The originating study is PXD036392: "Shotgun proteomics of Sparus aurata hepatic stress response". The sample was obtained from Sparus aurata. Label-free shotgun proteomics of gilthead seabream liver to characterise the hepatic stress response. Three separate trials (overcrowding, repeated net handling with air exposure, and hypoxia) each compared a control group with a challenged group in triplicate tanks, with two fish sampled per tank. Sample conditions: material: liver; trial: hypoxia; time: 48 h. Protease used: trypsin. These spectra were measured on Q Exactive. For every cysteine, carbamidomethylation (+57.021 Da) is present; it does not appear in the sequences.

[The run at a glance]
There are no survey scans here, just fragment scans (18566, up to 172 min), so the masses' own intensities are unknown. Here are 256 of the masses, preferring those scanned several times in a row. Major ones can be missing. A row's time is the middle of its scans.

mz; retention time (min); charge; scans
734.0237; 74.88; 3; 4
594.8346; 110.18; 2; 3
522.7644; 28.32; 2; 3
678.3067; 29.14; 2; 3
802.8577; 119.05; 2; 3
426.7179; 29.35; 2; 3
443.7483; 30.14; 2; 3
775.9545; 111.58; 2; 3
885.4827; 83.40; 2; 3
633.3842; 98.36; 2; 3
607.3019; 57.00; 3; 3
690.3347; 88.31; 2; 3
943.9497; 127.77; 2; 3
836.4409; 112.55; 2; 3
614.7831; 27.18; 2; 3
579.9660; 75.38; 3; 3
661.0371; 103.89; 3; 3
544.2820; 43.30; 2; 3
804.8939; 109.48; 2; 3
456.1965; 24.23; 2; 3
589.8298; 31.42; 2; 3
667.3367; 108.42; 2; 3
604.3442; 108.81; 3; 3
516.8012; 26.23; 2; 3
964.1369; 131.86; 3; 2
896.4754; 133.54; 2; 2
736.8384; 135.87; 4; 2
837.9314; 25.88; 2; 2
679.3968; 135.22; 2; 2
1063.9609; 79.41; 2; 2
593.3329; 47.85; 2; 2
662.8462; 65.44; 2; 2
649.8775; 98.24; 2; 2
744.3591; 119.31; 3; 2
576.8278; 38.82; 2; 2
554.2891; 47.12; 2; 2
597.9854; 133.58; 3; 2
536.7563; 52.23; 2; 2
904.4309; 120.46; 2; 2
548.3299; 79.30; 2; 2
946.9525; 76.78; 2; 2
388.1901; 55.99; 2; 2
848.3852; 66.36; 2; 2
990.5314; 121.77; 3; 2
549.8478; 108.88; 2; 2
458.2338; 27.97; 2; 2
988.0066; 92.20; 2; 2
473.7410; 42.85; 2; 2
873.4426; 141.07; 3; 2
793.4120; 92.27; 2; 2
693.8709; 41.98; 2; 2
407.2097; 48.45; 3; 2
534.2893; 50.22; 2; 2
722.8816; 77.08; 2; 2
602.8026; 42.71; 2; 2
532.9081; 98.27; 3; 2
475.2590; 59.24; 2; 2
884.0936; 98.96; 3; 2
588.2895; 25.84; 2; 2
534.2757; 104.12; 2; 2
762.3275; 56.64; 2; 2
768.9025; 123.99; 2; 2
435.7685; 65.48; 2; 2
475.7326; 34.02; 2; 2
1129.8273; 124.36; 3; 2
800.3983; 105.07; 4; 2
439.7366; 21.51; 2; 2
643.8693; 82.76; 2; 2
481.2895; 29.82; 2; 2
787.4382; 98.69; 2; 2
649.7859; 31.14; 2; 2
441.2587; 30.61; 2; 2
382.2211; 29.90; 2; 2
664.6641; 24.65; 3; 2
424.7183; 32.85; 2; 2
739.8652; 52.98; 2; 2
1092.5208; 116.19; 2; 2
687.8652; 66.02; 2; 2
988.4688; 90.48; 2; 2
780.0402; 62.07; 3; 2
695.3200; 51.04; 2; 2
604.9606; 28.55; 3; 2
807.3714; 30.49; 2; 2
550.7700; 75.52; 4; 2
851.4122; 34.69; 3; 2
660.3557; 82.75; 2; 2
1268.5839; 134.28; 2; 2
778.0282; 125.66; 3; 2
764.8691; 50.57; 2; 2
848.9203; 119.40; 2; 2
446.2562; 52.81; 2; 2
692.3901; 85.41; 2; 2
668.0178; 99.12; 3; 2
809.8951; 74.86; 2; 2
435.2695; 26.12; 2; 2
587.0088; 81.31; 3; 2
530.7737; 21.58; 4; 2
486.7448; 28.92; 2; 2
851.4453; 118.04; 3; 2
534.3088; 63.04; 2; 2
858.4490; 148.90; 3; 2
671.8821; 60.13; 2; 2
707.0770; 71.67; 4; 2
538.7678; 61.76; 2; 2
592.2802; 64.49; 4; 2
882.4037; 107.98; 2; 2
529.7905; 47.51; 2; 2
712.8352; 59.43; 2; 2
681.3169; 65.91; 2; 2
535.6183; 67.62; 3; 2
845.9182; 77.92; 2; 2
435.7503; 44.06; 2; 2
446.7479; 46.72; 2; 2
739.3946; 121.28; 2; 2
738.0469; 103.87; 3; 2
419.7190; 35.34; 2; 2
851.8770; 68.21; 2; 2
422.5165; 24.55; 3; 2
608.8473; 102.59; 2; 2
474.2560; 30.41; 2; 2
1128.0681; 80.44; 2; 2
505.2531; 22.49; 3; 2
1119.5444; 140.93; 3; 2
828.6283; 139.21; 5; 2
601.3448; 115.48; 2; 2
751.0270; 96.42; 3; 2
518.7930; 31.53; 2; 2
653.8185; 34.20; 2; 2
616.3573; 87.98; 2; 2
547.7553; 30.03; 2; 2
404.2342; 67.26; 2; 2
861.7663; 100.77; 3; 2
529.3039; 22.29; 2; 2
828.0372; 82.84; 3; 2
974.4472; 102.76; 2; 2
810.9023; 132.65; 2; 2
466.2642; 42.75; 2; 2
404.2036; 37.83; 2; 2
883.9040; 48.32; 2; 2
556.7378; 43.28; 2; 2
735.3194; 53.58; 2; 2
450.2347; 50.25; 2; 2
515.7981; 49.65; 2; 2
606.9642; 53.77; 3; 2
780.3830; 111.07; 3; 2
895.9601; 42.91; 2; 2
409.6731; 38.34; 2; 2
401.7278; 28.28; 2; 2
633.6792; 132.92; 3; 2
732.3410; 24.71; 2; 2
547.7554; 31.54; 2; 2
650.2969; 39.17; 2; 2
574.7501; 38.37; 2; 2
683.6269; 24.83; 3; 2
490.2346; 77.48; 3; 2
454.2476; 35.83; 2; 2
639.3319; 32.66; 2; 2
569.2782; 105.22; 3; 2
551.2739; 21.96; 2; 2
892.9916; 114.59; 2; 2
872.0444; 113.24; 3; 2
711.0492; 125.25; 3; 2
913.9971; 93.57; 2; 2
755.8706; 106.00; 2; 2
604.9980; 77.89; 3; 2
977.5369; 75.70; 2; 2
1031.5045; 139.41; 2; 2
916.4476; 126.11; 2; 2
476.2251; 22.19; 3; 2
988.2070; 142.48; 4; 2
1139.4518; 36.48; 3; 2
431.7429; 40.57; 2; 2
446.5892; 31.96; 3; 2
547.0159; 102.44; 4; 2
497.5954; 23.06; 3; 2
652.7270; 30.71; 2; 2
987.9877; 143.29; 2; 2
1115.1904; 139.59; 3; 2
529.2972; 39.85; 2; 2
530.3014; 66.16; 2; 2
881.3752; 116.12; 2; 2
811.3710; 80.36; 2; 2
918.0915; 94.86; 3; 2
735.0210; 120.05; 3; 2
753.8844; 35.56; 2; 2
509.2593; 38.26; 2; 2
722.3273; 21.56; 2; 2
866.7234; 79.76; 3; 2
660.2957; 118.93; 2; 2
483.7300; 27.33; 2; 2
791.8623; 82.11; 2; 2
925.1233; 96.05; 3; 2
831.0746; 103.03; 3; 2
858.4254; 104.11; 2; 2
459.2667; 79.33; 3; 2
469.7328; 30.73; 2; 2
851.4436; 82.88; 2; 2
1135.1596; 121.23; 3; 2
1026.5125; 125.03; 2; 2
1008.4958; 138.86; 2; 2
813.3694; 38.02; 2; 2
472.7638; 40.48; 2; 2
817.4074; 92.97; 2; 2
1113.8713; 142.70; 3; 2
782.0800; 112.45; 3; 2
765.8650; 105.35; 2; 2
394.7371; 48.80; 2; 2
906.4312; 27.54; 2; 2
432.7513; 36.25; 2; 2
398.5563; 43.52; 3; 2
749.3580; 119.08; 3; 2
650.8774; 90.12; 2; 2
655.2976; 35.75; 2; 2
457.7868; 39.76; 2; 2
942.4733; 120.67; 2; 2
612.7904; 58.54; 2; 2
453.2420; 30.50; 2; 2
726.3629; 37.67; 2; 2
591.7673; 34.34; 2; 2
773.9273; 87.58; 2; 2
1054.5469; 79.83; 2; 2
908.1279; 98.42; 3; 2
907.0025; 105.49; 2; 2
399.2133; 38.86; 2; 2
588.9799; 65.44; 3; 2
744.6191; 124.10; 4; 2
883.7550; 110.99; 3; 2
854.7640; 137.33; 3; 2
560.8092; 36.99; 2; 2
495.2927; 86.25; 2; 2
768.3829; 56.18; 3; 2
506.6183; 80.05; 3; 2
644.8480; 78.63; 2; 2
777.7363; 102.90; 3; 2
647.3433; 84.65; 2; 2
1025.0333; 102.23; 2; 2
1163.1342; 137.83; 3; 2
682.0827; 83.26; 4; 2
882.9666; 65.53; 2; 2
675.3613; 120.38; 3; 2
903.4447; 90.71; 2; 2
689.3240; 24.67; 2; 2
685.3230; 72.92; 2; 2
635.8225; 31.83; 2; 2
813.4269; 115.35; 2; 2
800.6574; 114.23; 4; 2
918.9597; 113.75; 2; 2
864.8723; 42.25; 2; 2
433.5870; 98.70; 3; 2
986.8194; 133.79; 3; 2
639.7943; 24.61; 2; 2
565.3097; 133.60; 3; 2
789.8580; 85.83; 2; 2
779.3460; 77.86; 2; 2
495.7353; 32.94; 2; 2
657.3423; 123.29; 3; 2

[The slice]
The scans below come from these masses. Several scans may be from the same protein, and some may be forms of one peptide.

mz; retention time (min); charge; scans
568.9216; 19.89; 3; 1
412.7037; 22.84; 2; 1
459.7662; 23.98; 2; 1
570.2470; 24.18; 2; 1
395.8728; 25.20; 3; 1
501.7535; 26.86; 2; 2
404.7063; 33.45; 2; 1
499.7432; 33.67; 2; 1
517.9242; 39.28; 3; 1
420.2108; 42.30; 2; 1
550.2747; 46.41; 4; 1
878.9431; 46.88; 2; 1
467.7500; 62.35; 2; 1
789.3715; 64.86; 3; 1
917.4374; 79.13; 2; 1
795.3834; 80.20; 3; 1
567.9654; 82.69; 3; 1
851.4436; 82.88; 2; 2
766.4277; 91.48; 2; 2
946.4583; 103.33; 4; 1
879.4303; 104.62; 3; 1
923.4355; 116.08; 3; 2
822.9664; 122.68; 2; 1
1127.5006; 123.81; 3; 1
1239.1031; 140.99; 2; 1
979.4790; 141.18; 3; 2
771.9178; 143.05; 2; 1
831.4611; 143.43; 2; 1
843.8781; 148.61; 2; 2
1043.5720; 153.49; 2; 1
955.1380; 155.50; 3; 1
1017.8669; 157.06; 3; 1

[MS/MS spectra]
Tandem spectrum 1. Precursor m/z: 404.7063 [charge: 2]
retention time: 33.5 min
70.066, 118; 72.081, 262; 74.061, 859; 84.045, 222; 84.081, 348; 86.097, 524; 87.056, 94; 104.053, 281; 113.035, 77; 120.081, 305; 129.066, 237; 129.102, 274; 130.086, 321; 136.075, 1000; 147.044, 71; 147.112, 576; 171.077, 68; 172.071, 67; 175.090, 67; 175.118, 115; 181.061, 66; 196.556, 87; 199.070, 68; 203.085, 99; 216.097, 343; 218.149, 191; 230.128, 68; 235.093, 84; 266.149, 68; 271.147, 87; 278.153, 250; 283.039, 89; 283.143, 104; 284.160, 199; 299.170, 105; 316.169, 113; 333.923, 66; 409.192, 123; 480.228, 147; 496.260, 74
Assignments: 74.061 -> a1, 84.081 -> imm K-NH3, 86.097 -> imm L/I, 87.056 -> imm N, 104.053 -> imm M, 129.102 -> y1-H2O, 130.086 -> y1-NH3, 147.112 -> y1, 175.090 -> AM-CO internal, 199.070 -> b2-NH3, 203.085 -> AM internal, 216.097 -> b2, 278.153 -> y2, 299.170 -> NLA internal, 316.169 -> LAM internal, 409.192 -> y3, 480.228 -> y4
ID: TNLAMMK
Match probability: 0.85

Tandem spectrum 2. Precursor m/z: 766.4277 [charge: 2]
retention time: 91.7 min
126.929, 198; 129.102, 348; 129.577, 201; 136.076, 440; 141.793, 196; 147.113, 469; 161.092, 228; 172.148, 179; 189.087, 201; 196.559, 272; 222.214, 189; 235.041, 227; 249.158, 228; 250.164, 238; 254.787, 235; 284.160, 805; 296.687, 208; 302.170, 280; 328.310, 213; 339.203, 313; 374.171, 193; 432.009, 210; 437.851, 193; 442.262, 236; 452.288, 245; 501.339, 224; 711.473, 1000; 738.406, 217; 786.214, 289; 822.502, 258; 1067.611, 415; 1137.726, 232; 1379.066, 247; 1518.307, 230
Assignments: 129.102 -> y1-H2O, 136.076 -> imm Y, 147.113 -> y1, 161.092 -> a2, 189.087 -> b2, 284.160 -> b3-H2O, 302.170 -> b3, 339.203 -> QPI internal, 452.288 -> PIQL internal, 501.339 -> y4, 711.473 -> y6, 822.502 -> y7-NH3, 1067.611 -> y9
ID: STLYNNQPIQLLK
Match probability: 0.99
From: Bleomycin hydrolase (BLMH, A0A671WIL6)

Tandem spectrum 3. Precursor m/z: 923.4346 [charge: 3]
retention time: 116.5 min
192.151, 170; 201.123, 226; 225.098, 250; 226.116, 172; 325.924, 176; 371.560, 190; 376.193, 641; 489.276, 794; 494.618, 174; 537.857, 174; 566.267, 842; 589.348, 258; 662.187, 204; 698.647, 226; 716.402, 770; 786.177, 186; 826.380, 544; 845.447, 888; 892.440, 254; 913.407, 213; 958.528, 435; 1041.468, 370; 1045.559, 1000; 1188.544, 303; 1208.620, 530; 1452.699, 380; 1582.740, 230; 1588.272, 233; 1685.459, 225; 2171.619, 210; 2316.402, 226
Assignments: 201.123 -> SI internal, 225.098 -> b2, 376.193 -> y3, 489.276 -> y4, 566.267 -> b5, 716.402 -> y6, 826.380 -> b7, 845.447 -> y7, 913.407 -> b8, 958.528 -> y8, 1041.468 -> b9, 1045.559 -> y9, 1188.544 -> b10, 1208.620 -> y10, 1452.699 -> y12
ID: HSINNPYSQFQDEYSLEQVINSR
Match probability: 0.99
From: Sterol carrier protein 2 (SCP2, A0A671V0N2)

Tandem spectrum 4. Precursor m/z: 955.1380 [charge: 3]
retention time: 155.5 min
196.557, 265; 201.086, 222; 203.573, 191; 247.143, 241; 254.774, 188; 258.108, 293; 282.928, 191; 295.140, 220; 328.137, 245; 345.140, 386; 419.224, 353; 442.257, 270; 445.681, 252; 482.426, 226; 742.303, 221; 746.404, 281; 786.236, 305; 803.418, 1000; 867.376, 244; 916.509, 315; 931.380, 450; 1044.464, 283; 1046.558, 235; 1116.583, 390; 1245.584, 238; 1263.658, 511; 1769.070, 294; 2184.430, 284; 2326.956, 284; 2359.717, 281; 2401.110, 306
Assignments: 201.086 -> AE internal, 247.143 -> VF internal, 258.108 -> b3, 345.140 -> SGAE internal, 419.224 -> y4, 746.404 -> y7, 803.418 -> y8, 916.509 -> y9, 931.380 -> b10, 1044.464 -> b11, 1116.583 -> y11, 1263.658 -> y12
ID: EGAMAEAGDVILSGAEVFAELGDVINGTK
Match probability: 0.90
From: Ketimine reductase mu-crystallin (CRYM, A0A671WTW6)

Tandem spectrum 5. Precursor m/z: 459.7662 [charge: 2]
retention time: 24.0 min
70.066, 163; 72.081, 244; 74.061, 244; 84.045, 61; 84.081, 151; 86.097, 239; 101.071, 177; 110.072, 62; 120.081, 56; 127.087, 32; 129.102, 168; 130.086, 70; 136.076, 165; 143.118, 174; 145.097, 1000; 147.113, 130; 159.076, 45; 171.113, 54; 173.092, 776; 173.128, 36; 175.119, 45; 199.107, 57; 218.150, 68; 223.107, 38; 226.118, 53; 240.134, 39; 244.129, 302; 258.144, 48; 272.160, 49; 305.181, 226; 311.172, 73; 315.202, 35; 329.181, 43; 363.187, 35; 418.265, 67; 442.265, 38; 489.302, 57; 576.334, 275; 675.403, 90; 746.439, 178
Assignments: 72.081 -> imm V, 74.061 -> a1, 84.081 -> imm K-NH3, 86.097 -> imm L/I, 129.102 -> y1-H2O, 130.086 -> y1-NH3, 143.118 -> AV-CO internal, 145.097 -> a2, 147.113 -> y1, 159.076 -> SA internal, 171.113 -> AV internal, 173.092 -> b2, 218.150 -> y2, 226.118 -> b3-H2O, 240.134 -> AVS-H2O internal, 244.129 -> b3, 258.144 -> AVS internal, 272.160 -> SAI internal, 305.181 -> y3, 329.181 -> AAVS internal, 418.265 -> y4, 489.302 -> y5, 576.334 -> y6, 675.403 -> y7, 746.439 -> y8
ID: TAAVSAISAK
Match probability: 0.99
From: Ketimine reductase mu-crystallin (CRYM, A0A671WTW6)

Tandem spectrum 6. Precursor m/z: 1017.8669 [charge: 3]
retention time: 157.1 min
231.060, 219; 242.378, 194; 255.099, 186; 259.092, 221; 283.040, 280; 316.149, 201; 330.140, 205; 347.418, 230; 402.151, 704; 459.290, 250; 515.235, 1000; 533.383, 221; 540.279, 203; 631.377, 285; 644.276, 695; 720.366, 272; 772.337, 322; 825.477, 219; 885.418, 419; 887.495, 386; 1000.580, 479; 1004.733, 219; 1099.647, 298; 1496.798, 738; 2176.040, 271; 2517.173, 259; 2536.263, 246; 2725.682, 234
Assignments: 255.099 -> b2-H2O, 259.092 -> EE internal, 402.151 -> b3, 459.290 -> y4, 515.235 -> b4, 631.377 -> y6, 644.276 -> b5, 772.337 -> b6, 885.418 -> b7, 887.495 -> y8, 1000.580 -> y9, 1099.647 -> y10, 1496.798 -> y14
ID: [+42.0106]-TEELEQILSQLTQPDNAVIQQATAQLK
Match probability: 0.90
From: Importin 4 (IPO4, A0A671VLU9)

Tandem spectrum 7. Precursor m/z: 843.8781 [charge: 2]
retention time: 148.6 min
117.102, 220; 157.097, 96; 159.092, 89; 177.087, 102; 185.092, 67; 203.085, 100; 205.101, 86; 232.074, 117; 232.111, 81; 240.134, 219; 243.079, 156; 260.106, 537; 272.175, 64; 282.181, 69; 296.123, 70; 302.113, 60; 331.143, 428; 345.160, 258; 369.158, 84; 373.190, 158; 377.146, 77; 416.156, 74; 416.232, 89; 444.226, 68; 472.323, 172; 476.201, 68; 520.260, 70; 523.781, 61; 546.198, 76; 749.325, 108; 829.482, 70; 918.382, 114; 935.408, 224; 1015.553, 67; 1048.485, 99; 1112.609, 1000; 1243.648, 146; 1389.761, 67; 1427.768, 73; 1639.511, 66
Assignments: 159.092 -> imm W, 177.087 -> y2, 232.111 -> a2, 260.106 -> b2, 373.190 -> b3, 377.146 -> FND internal, 416.156 -> NDW internal, 520.260 -> b4, 749.325 -> b6, 918.382 -> b7-NH3, 935.408 -> b7, 1048.485 -> b8
ID: VCIFNDWLETTMAS
Match probability: 0.60
Not ruled out: VCLFNDWLETTMAS (0.35)
From: trypsin (LOC115566653, A0A671WLF8)

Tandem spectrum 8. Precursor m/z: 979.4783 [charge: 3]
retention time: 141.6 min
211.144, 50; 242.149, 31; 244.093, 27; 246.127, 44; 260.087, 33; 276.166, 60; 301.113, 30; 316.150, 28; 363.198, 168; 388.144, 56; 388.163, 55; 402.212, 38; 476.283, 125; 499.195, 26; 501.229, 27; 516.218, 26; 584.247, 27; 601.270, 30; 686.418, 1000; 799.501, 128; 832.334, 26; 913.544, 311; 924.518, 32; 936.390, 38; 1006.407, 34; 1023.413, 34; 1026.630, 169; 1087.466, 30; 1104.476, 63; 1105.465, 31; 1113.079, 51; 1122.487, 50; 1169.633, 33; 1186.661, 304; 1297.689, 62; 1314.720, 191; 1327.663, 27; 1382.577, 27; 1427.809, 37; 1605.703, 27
Assignments: 211.144 -> IP internal, 242.149 -> QL internal, 244.093 -> DQ internal, 260.087 -> SGD internal, 276.166 -> y2, 301.113 -> GDQ internal, 363.198 -> y3, 388.144 -> SGDQ internal, 388.163 -> CLN internal, 476.283 -> y4, 584.247 -> b6-NH3, 601.270 -> b6, 686.418 -> y6, 799.501 -> y7, 832.334 -> b8-NH3, 913.544 -> y8, 936.390 -> b9, 1023.413 -> b10, 1026.630 -> y9, 1104.476 -> b11-H2O, 1105.465 -> b11-NH3, 1122.487 -> b11, 1169.633 -> y10-NH3, 1186.661 -> y10, 1297.689 -> y11-NH3, 1314.720 -> y11, 1427.809 -> y12
ID: VSGWGNTM[+15.9949]SSVSGDQLQCLNIPILSTR
Match probability: 0.99
From: a variant or close relative of trypsin (LOC115566653, A0A671WLF8)

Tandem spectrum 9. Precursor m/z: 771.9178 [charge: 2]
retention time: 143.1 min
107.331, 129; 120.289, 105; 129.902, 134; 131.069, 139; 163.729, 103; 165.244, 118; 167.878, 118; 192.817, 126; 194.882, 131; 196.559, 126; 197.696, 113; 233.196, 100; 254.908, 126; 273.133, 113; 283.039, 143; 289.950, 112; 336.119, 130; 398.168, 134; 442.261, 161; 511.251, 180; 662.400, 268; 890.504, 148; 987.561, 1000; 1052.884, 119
Assignments: 662.400 -> y5, 890.504 -> y7, 987.561 -> y8
ID: VGDNGLPLDLIFNR
Match probability: 0.60
From: Flavin-containing monooxygenase (LOC115592073, A0A671V0K1), if the peptide is right

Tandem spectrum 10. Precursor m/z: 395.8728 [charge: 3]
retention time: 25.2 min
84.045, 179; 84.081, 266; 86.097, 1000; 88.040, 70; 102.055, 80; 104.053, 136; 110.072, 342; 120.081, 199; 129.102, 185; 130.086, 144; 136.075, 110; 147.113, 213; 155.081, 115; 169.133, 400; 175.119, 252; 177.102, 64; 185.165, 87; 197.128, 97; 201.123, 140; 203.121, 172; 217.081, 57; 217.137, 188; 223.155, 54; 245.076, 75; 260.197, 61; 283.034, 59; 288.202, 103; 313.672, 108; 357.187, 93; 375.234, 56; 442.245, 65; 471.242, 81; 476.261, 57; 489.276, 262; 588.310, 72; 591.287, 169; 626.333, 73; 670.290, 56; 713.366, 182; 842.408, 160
Assignments: 84.045 -> imm E-H2O, 86.097 -> imm L/I, 102.055 -> imm E, 104.053 -> imm M, 110.072 -> imm H, 175.119 -> y1, 201.123 -> SL internal, 217.081 -> ES internal, 217.137 -> a2, 288.202 -> y2, 313.672 -> y5++, 357.187 -> y6++, 375.234 -> y3, 471.242 -> y8++, 489.276 -> y4, 626.333 -> y5, 713.366 -> y6, 842.408 -> y7
ID: LMVESHNSLR
Match probability: 0.99
From: Galactokinase (galk1, A0A671VEI1)

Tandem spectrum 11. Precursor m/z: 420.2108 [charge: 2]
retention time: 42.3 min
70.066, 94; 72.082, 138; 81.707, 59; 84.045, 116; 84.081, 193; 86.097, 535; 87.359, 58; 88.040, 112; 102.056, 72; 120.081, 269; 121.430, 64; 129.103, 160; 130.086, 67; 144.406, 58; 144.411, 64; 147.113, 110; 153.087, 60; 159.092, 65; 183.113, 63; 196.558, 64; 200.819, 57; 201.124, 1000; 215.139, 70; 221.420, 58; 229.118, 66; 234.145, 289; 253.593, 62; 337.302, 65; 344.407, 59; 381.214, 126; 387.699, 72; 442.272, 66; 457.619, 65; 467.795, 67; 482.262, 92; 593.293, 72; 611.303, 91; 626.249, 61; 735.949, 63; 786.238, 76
Assignments: 84.045 -> imm E-H2O, 84.081 -> imm K-NH3, 86.097 -> imm L/I, 88.040 -> a1, 102.056 -> imm E, 120.081 -> imm F, 129.103 -> y1-H2O, 130.086 -> y1-NH3, 147.113 -> y1, 201.124 -> a2, 229.118 -> b2, 234.145 -> y2, 381.214 -> y3, 482.262 -> y4, 593.293 -> y5-H2O, 611.303 -> y5
ID: DLETFSK
Match probability: 0.90
From: Protein disulfide-isomerase (LOC115582785, A0A671XF93)

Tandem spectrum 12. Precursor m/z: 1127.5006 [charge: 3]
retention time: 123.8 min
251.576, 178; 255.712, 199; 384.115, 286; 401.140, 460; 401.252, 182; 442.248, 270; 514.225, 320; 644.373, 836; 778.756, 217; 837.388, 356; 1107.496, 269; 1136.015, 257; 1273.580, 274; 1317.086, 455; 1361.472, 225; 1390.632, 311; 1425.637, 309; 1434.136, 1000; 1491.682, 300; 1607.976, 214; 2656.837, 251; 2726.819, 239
Assignments: 384.115 -> b4-NH3, 401.140 -> b4, 514.225 -> b5, 644.373 -> y5, 837.388 -> y13++, 1107.496 -> y18++, 1136.015 -> y19++, 1273.580 -> y22++, 1317.086 -> y23++, 1390.632 -> y24++, 1425.637 -> y25-NH3++, 1434.136 -> y25++
ID: NNDGISFSSSTGPAWADSERDYTYDELLNR
Match probability: 0.90
From: Eukaryotic translation initiation factor 2 subunit 2 (EIF2S2, A0A671VTR2)

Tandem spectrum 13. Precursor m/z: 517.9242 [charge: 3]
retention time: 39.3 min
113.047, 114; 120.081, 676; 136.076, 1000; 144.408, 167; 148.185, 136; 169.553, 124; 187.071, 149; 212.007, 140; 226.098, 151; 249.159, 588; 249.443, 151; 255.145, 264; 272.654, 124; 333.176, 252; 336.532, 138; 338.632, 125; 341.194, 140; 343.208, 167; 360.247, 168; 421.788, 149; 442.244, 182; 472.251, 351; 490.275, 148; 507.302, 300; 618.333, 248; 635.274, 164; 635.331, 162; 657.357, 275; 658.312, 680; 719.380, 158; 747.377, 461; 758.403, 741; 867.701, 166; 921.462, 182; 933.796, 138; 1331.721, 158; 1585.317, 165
Assignments: 120.081 -> b2-NH3++, 136.076 -> imm Y, 187.071 -> GE internal, 255.145 -> y2-NH3, 343.208 -> y3, 472.251 -> y4, 490.275 -> b4, 618.333 -> b5, 658.312 -> y6, 719.380 -> a6, 747.377 -> b6
ID: RVYAQEFGEEAPR
Match probability: 0.99
From: Galactokinase (galk1, A0A671VEI1)

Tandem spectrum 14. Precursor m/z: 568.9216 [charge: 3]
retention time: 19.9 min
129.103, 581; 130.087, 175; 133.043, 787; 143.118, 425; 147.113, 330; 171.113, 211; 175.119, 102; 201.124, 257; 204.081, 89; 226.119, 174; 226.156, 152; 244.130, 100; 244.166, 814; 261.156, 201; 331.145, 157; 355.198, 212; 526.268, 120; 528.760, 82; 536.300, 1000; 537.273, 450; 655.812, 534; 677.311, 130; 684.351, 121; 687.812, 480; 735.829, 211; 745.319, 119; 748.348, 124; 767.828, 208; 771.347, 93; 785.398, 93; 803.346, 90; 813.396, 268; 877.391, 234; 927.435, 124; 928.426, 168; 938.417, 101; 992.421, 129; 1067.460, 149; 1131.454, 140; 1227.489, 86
Assignments: 129.103 -> y1-H2O, 130.087 -> y1-NH3, 133.043 -> imm C(cam), 143.118 -> a2, 147.113 -> y1, 171.113 -> b2, 226.156 -> y2-H2O, 244.166 -> y2, 331.145 -> b3, 355.198 -> y3-H2O, 655.812 -> y11-CH4SO++, 687.812 -> y11++, 735.829 -> y12-CH4SO++, 745.319 -> y6, 767.828 -> y12++, 771.347 -> y13-CH4SO++, 803.346 -> y13++
ID: VACPM[+15.9949]QTRPCDEPK
Match probability: 0.90
From: Flavin-containing monooxygenase (LOC115592073, A0A671V0K1)

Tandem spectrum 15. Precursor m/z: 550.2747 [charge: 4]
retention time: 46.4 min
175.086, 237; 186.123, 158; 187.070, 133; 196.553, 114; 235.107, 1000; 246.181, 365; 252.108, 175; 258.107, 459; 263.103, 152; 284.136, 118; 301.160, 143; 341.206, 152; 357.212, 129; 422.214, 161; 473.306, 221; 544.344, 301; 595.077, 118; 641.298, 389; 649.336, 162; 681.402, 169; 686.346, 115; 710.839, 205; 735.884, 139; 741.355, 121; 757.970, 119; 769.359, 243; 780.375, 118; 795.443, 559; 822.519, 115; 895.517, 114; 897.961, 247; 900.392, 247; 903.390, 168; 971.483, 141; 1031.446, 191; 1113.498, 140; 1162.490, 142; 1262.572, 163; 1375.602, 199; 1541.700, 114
Assignments: 246.181 -> y2, 258.107 -> b3, 301.160 -> SGR internal, 341.206 -> y6++, 357.212 -> y3-NH3, 422.214 -> VNHA internal, 473.306 -> y4, 544.344 -> y5, 681.402 -> y6, 795.443 -> y7
ID: AADFSGRPQDQMVNHAVQVK
Match probability: 0.90
From: Cytochrome P450, family 2, subfamily X, polypeptide 9 (LOC115586055, A0A671VJ39)

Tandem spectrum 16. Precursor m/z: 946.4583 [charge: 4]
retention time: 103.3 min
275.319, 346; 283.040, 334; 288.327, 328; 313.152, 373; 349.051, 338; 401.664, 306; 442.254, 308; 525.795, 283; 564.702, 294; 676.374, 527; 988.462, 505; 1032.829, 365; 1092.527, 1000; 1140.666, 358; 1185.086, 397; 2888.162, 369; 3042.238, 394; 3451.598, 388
Assignments: none
ID: no reliable match

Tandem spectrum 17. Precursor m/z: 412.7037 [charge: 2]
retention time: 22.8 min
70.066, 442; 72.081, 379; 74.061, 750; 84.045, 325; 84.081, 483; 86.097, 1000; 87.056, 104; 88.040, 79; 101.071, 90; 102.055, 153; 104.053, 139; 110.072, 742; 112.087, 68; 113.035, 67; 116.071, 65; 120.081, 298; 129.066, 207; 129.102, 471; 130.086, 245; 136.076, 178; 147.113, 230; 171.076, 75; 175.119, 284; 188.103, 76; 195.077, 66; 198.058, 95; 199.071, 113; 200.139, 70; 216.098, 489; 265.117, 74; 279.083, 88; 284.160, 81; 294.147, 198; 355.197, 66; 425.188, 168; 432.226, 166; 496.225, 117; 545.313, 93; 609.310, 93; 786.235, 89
Against scan 1, this peptide measures about 15.99 Da heavier. The peaks in common include scan 1's b2 and y1. Shifted by that mass: scan 1's y2 to 294.147, y3 to 425.188, y4 to 496.225.
Assignments: 74.061 -> a1, 84.081 -> imm K-NH3, 86.097 -> imm L/I, 87.056 -> imm N, 104.053 -> imm M, 129.102 -> y1-H2O, 130.086 -> y1-NH3, 147.113 -> y1, 188.103 -> a2, 199.071 -> b2-NH3, 216.098 -> b2, 279.083 -> MM[+15.9949] internal, 294.147 -> y2, 425.188 -> y3, 432.226 -> y4-CH4SO, 496.225 -> y4, 545.313 -> y5-CH4SO, 609.310 -> y5
ID: TNLAMM[+15.9949]K
Match probability: 0.90

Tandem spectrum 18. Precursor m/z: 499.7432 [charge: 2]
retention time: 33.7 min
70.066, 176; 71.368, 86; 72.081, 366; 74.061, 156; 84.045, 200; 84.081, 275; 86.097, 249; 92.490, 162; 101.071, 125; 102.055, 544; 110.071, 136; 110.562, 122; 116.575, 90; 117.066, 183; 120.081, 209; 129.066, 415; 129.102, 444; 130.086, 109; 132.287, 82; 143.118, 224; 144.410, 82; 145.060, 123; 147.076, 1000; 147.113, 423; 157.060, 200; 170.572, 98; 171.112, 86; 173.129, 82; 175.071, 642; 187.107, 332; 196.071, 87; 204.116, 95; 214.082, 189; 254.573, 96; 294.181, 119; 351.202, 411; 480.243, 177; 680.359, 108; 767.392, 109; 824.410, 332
Assignments: 84.045 -> imm E-H2O, 84.081 -> imm K-NH3, 86.097 -> imm L/I, 102.055 -> imm E, 117.066 -> SG-CO internal, 120.081 -> imm F, 129.102 -> y1-H2O, 130.086 -> y1-NH3, 145.060 -> SG internal, 147.076 -> a2, 147.113 -> y1, 157.060 -> b2-H2O, 175.071 -> b2, 214.082 -> b3-H2O, 294.181 -> y2, 351.202 -> y3, 480.243 -> y4, 680.359 -> y6, 767.392 -> y7, 824.410 -> y8
ID: SSGSSLEGFK
Match probability: 0.99
From: Sterol carrier protein 2 (SCP2, A0A671V0N2)

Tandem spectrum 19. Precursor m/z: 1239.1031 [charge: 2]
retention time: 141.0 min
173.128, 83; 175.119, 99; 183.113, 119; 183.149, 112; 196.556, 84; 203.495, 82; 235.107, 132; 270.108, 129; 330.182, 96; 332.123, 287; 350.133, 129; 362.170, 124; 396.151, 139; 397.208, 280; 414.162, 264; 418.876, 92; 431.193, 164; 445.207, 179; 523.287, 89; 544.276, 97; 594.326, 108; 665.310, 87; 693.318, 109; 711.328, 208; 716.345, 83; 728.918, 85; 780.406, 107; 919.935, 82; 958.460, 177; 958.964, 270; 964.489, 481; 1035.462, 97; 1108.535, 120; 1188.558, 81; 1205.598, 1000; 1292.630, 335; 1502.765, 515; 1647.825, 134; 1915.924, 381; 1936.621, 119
Assignments: 235.107 -> FS internal, 270.108 -> PGD internal, 332.123 -> DFS-H2O internal, 350.133 -> DFS internal, 362.170 -> b3, 414.162 -> PGDGS internal, 431.193 -> b4-H2O, 523.287 -> y4, 544.276 -> b5-H2O, 594.326 -> y5, 780.406 -> y6, 958.460 -> y19++, 958.964 -> y19++ 13C, 964.489 -> y8, 1108.535 -> y10, 1188.558 -> y11-NH3, 1205.598 -> y11, 1292.630 -> y12, 1502.765 -> y14, 1915.924 -> y19
ID: VDFSLPGDGSPLSPGSPSWANYVK
Match probability: 0.90
From: Galactokinase (galk1, A0A671VEI1)

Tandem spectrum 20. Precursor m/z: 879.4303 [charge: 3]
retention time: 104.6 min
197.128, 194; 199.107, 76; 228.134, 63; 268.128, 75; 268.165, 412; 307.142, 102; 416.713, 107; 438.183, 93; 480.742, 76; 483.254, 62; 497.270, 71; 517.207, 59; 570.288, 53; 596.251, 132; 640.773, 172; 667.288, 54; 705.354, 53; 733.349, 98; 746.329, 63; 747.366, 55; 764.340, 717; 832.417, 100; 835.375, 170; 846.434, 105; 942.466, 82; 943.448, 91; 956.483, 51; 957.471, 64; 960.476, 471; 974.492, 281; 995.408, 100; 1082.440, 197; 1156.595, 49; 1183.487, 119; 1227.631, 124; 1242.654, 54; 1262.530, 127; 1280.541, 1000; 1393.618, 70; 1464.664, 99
Assignments: 199.107 -> PT internal, 228.134 -> a3, 307.142 -> y2, 438.183 -> y3, 483.254 -> b5, 517.207 -> PTSCA internal, 570.288 -> b6, 596.251 -> y5, 640.773 -> y12++, 667.288 -> y6, 705.354 -> a7, 733.349 -> b7, 746.329 -> y7-H2O, 764.340 -> y7, 832.417 -> b8, 835.375 -> y8, 942.466 -> b9-H2O, 943.448 -> b9-NH3, 960.476 -> b9, 995.408 -> y9, 1082.440 -> y10, 1183.487 -> y11, 1262.530 -> y12-H2O, 1280.541 -> y12, 1393.618 -> y13, 1464.664 -> y14
ID: PASLNSYVQP[+15.9949]VALPTSCAPAGTMCK
Match probability: 0.90
From: a variant or close relative of trypsin (LOC115566653, A0A671WLF8)

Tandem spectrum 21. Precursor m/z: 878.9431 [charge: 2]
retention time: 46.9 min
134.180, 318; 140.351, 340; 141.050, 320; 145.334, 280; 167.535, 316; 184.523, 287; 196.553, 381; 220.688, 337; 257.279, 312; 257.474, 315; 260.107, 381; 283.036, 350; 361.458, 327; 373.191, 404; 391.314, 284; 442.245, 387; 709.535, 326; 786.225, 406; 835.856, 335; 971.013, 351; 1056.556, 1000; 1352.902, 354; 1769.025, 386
Assignments: 260.107 -> b2, 373.191 -> b3, 1056.556 -> y9
ID: VCLVNDPRPQNPYGK
Match probability: 0.60
From: Bleomycin hydrolase (BLMH, A0A671WIL6), if the peptide is right

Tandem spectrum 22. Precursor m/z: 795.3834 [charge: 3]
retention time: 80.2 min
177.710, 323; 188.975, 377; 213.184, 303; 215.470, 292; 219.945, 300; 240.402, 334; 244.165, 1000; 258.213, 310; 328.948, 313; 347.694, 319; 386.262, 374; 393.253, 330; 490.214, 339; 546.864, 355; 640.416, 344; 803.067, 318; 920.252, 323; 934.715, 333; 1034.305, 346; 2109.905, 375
Assignments: none
ID: none found

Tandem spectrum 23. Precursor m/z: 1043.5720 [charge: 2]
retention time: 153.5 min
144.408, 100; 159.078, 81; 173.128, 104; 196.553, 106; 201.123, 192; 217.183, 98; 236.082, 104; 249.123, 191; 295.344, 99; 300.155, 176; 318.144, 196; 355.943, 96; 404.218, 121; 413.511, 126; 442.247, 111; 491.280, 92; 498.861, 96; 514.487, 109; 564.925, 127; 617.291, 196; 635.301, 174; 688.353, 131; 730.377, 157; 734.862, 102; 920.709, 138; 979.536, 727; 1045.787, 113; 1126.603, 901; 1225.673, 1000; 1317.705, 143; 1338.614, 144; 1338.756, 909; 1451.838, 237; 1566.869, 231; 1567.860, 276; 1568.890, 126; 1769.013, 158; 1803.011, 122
Assignments: 173.128 -> SL-CO internal, 201.123 -> SL internal, 249.123 -> b2, 300.155 -> LAD internal, 318.144 -> b3-H2O, 617.291 -> b6-H2O, 635.301 -> b6, 730.377 -> b7-H2O, 979.536 -> y8, 1126.603 -> y9, 1225.673 -> y10, 1338.756 -> y11, 1451.838 -> y12, 1566.869 -> y13, 1567.860 -> y13 13C
ID: TFSLADIIVFPNVAYLFR
Match probability: 0.90
From: Glutathione S-transferase rho (LOC115578778, A0A671U4W1)

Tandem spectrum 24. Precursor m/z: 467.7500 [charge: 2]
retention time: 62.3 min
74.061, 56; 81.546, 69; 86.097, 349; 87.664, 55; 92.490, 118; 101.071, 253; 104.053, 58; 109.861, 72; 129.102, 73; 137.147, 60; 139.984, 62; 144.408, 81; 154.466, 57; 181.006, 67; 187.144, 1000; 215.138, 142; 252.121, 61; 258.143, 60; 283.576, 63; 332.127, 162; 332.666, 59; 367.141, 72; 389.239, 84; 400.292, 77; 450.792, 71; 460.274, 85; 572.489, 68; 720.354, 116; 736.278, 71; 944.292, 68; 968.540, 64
Assignments: 74.061 -> a1, 86.097 -> imm L/I, 104.053 -> imm M, 129.102 -> y1-H2O, 187.144 -> a2, 215.138 -> b2, 258.143 -> y2-H2O, 332.127 -> MEA internal, 389.239 -> y3, 460.274 -> y4, 720.354 -> y6
ID: TLMEALEK
Match probability: 0.90
From: 15-hydroxyprostaglandin dehydrogenase [NAD(+)] (zgc:56585, A0A671YDM0)

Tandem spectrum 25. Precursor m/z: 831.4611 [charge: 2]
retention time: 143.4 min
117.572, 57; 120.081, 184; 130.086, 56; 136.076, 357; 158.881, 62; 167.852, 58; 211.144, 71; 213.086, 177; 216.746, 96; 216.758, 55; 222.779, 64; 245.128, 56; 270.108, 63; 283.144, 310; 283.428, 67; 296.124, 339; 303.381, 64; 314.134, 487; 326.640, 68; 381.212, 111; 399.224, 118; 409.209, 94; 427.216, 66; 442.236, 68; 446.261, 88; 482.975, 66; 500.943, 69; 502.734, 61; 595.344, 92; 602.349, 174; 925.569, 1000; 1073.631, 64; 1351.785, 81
Assignments: 120.081 -> imm F, 130.086 -> y1-NH3, 136.076 -> imm Y, 211.144 -> IP internal, 213.086 -> PD internal, 245.128 -> FP internal, 283.144 -> a2, 296.124 -> PDT-H2O internal, 314.134 -> PDT internal, 399.224 -> VDAL internal, 427.216 -> PDTI internal, 446.261 -> y4, 595.344 -> PLIGVD internal, 602.349 -> y6, 925.569 -> y9, 1351.785 -> y13
ID: YFPDTIPLIGVDALK
Match probability: 0.90
From: Kynurenine 3-monooxygenase (KMO, A0A671TRG2)

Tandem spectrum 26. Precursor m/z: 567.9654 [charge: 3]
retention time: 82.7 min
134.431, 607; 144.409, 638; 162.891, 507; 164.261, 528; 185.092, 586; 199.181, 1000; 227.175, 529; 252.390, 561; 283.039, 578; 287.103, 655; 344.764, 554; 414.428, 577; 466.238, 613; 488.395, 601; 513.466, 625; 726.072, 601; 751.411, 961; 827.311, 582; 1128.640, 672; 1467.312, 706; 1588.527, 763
Assignments: 199.181 -> a2, 227.175 -> b2, 466.238 -> y3, 751.411 -> y6
ID: LIPDSPAEQALTYQR
Match probability: 0.60
From: Glutathione S-transferase rho (LOC115578778, A0A671U4W1), if the peptide is right

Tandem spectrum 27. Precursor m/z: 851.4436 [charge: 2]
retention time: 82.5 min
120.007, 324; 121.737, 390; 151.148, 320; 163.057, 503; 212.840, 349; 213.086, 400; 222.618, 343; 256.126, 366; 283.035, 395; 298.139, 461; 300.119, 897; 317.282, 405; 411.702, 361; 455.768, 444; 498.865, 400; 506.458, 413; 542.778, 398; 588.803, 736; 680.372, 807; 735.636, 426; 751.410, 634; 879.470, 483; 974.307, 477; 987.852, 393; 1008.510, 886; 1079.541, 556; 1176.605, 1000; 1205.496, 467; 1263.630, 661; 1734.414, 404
Assignments: 298.139 -> PAE internal, 300.119 -> PDS internal, 588.803 -> y10++, 680.372 -> y5, 751.410 -> y6, 879.470 -> y7, 1008.510 -> y8, 1079.541 -> y9, 1176.605 -> y10, 1263.630 -> y11
ID: LIPDSPAEQALTYQR
Match probability: 0.99
From: Glutathione S-transferase rho (LOC115578778, A0A671U4W1)

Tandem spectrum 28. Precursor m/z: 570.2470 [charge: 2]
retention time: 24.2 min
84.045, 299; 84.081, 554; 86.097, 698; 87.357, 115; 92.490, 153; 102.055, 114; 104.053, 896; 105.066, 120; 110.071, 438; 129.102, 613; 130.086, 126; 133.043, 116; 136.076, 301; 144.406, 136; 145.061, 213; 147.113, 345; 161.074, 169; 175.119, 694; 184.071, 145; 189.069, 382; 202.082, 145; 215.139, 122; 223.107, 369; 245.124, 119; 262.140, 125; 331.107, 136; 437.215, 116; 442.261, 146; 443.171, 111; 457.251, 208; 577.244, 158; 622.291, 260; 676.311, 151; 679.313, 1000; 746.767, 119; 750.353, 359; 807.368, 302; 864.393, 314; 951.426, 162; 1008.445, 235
Assignments: 84.045 -> imm Q-NH3, 104.053 -> imm M, 145.061 -> GS internal, 161.074 -> a2, 175.119 -> y1, 184.071 -> GSG-H2O internal, 189.069 -> b2, 202.082 -> GSG internal, 437.215 -> y3, 443.171 -> b6-H2O, 622.291 -> y5, 679.313 -> y6, 750.353 -> y7, 807.368 -> y8, 864.393 -> y9, 951.426 -> y10, 1008.445 -> y11
ID: MGSGGAGGQFDR
Match probability: 0.99
From: Heterogeneous nuclear ribonucleoprotein M (HNRNPM, A0A671YYM3)

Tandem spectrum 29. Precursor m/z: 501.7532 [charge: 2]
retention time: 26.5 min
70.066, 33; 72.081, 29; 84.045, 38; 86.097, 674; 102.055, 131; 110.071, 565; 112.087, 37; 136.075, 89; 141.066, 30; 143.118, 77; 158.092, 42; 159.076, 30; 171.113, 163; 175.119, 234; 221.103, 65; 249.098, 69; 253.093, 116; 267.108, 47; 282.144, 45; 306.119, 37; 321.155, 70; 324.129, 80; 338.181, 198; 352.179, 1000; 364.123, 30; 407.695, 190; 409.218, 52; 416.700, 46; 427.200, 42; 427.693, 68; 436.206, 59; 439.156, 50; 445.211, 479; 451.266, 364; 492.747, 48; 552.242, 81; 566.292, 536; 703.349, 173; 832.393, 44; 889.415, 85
Assignments: 84.045 -> imm E-H2O, 86.097 -> imm L/I, 102.055 -> imm E, 110.071 -> imm H, 112.087 -> imm R-NH3, 136.075 -> imm Y, 143.118 -> a2, 158.092 -> y1-NH3, 171.113 -> b2, 175.119 -> y1, 249.098 -> EH-H2O internal, 253.093 -> HD internal, 267.108 -> EH internal, 282.144 -> b3-H2O, 306.119 -> GEH-H2O internal, 321.155 -> y2-NH3, 324.129 -> GEH internal, 338.181 -> y2, 352.179 -> y5++, 407.695 -> y6-H2O++, 416.700 -> y6++, 436.206 -> y7-H2O++, 439.156 -> GEHD internal, 445.211 -> y7++, 451.266 -> y3, 492.747 -> prec-H2O++, 552.242 -> b5, 566.292 -> y4, 703.349 -> y5, 832.393 -> y6, 889.415 -> y7
ID: LGEHDIYR
Match probability: 0.99
From: trypsin (LOC115566653, A0A671WLF8)

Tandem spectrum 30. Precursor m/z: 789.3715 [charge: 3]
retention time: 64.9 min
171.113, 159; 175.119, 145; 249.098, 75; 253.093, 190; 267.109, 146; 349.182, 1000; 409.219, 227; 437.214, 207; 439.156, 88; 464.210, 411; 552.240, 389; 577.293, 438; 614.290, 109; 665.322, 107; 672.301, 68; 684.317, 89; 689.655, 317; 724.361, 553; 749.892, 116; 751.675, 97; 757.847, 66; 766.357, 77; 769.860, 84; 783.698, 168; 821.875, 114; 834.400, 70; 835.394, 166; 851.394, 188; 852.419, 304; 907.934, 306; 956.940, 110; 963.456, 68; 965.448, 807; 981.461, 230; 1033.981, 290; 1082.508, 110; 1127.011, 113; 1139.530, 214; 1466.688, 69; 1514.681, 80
Against scan 29, this peptide measures about 1363.60 Da heavier. The peaks in common include scan 29's b2, b5 and y1. Moved by the same mass, divided by the ion's charge: that scan's y5++ to 1033.981 (y17++ here), y7++ to 1127.011 (y19++ here).
Assignments: 171.113 -> b2, 175.119 -> y1, 249.098 -> EH-H2O internal, 253.093 -> HD internal, 267.109 -> EH internal, 349.182 -> y3, 409.219 -> a4, 437.214 -> b4, 439.156 -> GEHD internal, 464.210 -> y4, 552.240 -> b5, 577.293 -> y5, 614.290 -> b10++, 665.322 -> b6, 684.317 -> b12-H2O++, 689.655 -> y17+++, 724.361 -> y6, 751.675 -> y19+++, 757.847 -> b13++, 769.860 -> y13++, 783.698 -> prec-NH3+++, 821.875 -> b14++, 835.394 -> y7-NH3, 851.394 -> y14++, 852.419 -> y7, 907.934 -> y15++, 956.940 -> y16-NH3++, 963.456 -> y8-H2O, 965.448 -> y16++, 981.461 -> y8, 1033.981 -> y17++, 1082.508 -> y9, 1127.011 -> y19++, 1139.530 -> y10, 1514.681 -> b13
ID: LGEHDIYRNEGTEQFIDSSR
Match probability: 0.99
From: a variant or close relative of trypsin (LOC115566653, A0A671WLF8)

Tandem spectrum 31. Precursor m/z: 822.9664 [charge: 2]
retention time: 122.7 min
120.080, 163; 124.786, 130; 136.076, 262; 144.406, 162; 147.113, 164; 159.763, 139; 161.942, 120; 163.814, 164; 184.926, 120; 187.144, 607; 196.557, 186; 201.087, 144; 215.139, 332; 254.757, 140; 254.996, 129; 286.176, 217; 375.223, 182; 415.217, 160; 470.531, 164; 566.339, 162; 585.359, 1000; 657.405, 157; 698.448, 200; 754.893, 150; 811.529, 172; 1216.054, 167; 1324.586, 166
Assignments: 136.076 -> imm Y, 147.113 -> y1, 187.144 -> a2, 201.087 -> AE internal, 215.139 -> b2, 286.176 -> b3, 375.223 -> y3, 415.217 -> b4, 585.359 -> y5, 698.448 -> y6, 811.529 -> y7
ID: TLAEYQQLIPLVEK
Match probability: 0.99
From: Ubiquitin carboxyl-terminal hydrolase (UCHL5, A0A671VQX5)

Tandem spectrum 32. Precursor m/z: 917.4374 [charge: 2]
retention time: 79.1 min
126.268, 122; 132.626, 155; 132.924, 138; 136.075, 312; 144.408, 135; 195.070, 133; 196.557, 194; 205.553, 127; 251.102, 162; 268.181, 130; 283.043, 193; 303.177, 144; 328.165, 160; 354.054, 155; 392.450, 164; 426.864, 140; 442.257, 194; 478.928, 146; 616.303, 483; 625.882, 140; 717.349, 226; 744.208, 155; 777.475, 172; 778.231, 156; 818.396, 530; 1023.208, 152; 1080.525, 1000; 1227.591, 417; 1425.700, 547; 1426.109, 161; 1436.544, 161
Assignments: 136.075 -> imm Y, 251.102 -> b2, 303.177 -> y3, 616.303 -> y6, 717.349 -> y7, 818.396 -> y8, 1080.525 -> y10, 1227.591 -> y11, 1425.700 -> y13
ID: YSGTPTFYVTTPSEGAR
Match probability: 0.99
From: Galactokinase (galk1, A0A671VEI1)

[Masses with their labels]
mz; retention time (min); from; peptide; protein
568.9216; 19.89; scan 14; VACPM[+15.9949]QTRPCDEPK; Flavin-containing monooxygenase (A0A671V0K1)
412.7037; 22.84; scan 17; TNLAMM[+15.9949]K; -
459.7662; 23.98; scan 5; TAAVSAISAK; CRYM
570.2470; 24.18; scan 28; MGSGGAGGQFDR; HNRNPM
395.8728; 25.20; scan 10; LMVESHNSLR; galk1
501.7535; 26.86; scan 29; LGEHDIYR; trypsin (A0A671WLF8)
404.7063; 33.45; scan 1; TNLAMMK; -
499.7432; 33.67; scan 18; SSGSSLEGFK; SCP2
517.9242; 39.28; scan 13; RVYAQEFGEEAPR; galk1
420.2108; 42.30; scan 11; DLETFSK; Protein disulfide-isomerase (A0A671XF93)
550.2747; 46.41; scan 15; AADFSGRPQDQMVNHAVQVK; Cytochrome P450, family 2, subfamily X, polypeptide 9 (A0A671VJ39)
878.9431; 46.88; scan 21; VCLVNDPRPQNPYGK (uncertain); BLMH, if the peptide is right
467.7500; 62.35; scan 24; TLMEALEK; 15-hydroxyprostaglandin dehydrogenase [NAD(+)] (A0A671YDM0)
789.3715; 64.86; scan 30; LGEHDIYRNEGTEQFIDSSR; a variant or close relative of trypsin (A0A671WLF8)
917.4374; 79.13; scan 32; YSGTPTFYVTTPSEGAR; galk1
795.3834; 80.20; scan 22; unassigned; -
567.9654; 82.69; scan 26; LIPDSPAEQALTYQR (uncertain); Glutathione S-transferase rho (A0A671U4W1), if the peptide is right
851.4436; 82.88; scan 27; LIPDSPAEQALTYQR; Glutathione S-transferase rho (A0A671U4W1)
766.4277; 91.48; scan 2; STLYNNQPIQLLK; BLMH
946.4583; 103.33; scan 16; unassigned; -
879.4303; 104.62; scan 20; PASLNSYVQP[+15.9949]VALPTSCAPAGTMCK; a variant or close relative of trypsin (A0A671WLF8)
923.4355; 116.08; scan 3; HSINNPYSQFQDEYSLEQVINSR; SCP2
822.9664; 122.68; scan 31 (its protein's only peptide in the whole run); TLAEYQQLIPLVEK; UCHL5 (rests on one peptide)
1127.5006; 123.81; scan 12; NNDGISFSSSTGPAWADSERDYTYDELLNR; EIF2S2
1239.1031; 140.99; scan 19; VDFSLPGDGSPLSPGSPSWANYVK; galk1
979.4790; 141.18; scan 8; VSGWGNTM[+15.9949]SSVSGDQLQCLNIPILSTR; a variant or close relative of trypsin (A0A671WLF8)
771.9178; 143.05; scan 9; VGDNGLPLDLIFNR (uncertain); Flavin-containing monooxygenase (A0A671V0K1), if the peptide is right
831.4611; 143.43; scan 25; YFPDTIPLIGVDALK; KMO
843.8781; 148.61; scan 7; VCIFNDWLETTMAS (I or L uncertain); trypsin (A0A671WLF8)
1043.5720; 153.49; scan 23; TFSLADIIVFPNVAYLFR; Glutathione S-transferase rho (A0A671U4W1)
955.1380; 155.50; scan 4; EGAMAEAGDVILSGAEVFAELGDVINGTK; CRYM
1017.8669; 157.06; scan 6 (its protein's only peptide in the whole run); [+42.0106]-TEELEQILSQLTQPDNAVIQQATAQLK; IPO4 (rests on one peptide)

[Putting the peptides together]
- Scans 3 and 18: 2 peptides of Sterol carrier protein 2 (SCP2, A0A671V0N2). These scans cover residues 211-233 and 441-450 of its 565 residues.
- Scans 4 and 5: 2 peptides of Ketimine reductase mu-crystallin (CRYM, A0A671WTW6). These scans cover residues 118-127 and 250-278 of its 315 residues.
- Scans 7, 8, 20, 29 and 30: 5 peptides of trypsin (LOC115566653, A0A671WLF8) or of its close relatives.
- Scans 10, 13, 19 and 32: 4 peptides of Galactokinase (galk1, A0A671VEI1). These scans cover residues 17-29, 88-111, 306-315 and 372-388 of its 393 residues.
- Scans 23 and 27: 2 peptides of Glutathione S-transferase rho (LOC115578778, A0A671U4W1). These scans cover residues 88-102 and 164-181 of its 226 residues. Scan 26 may belong here too.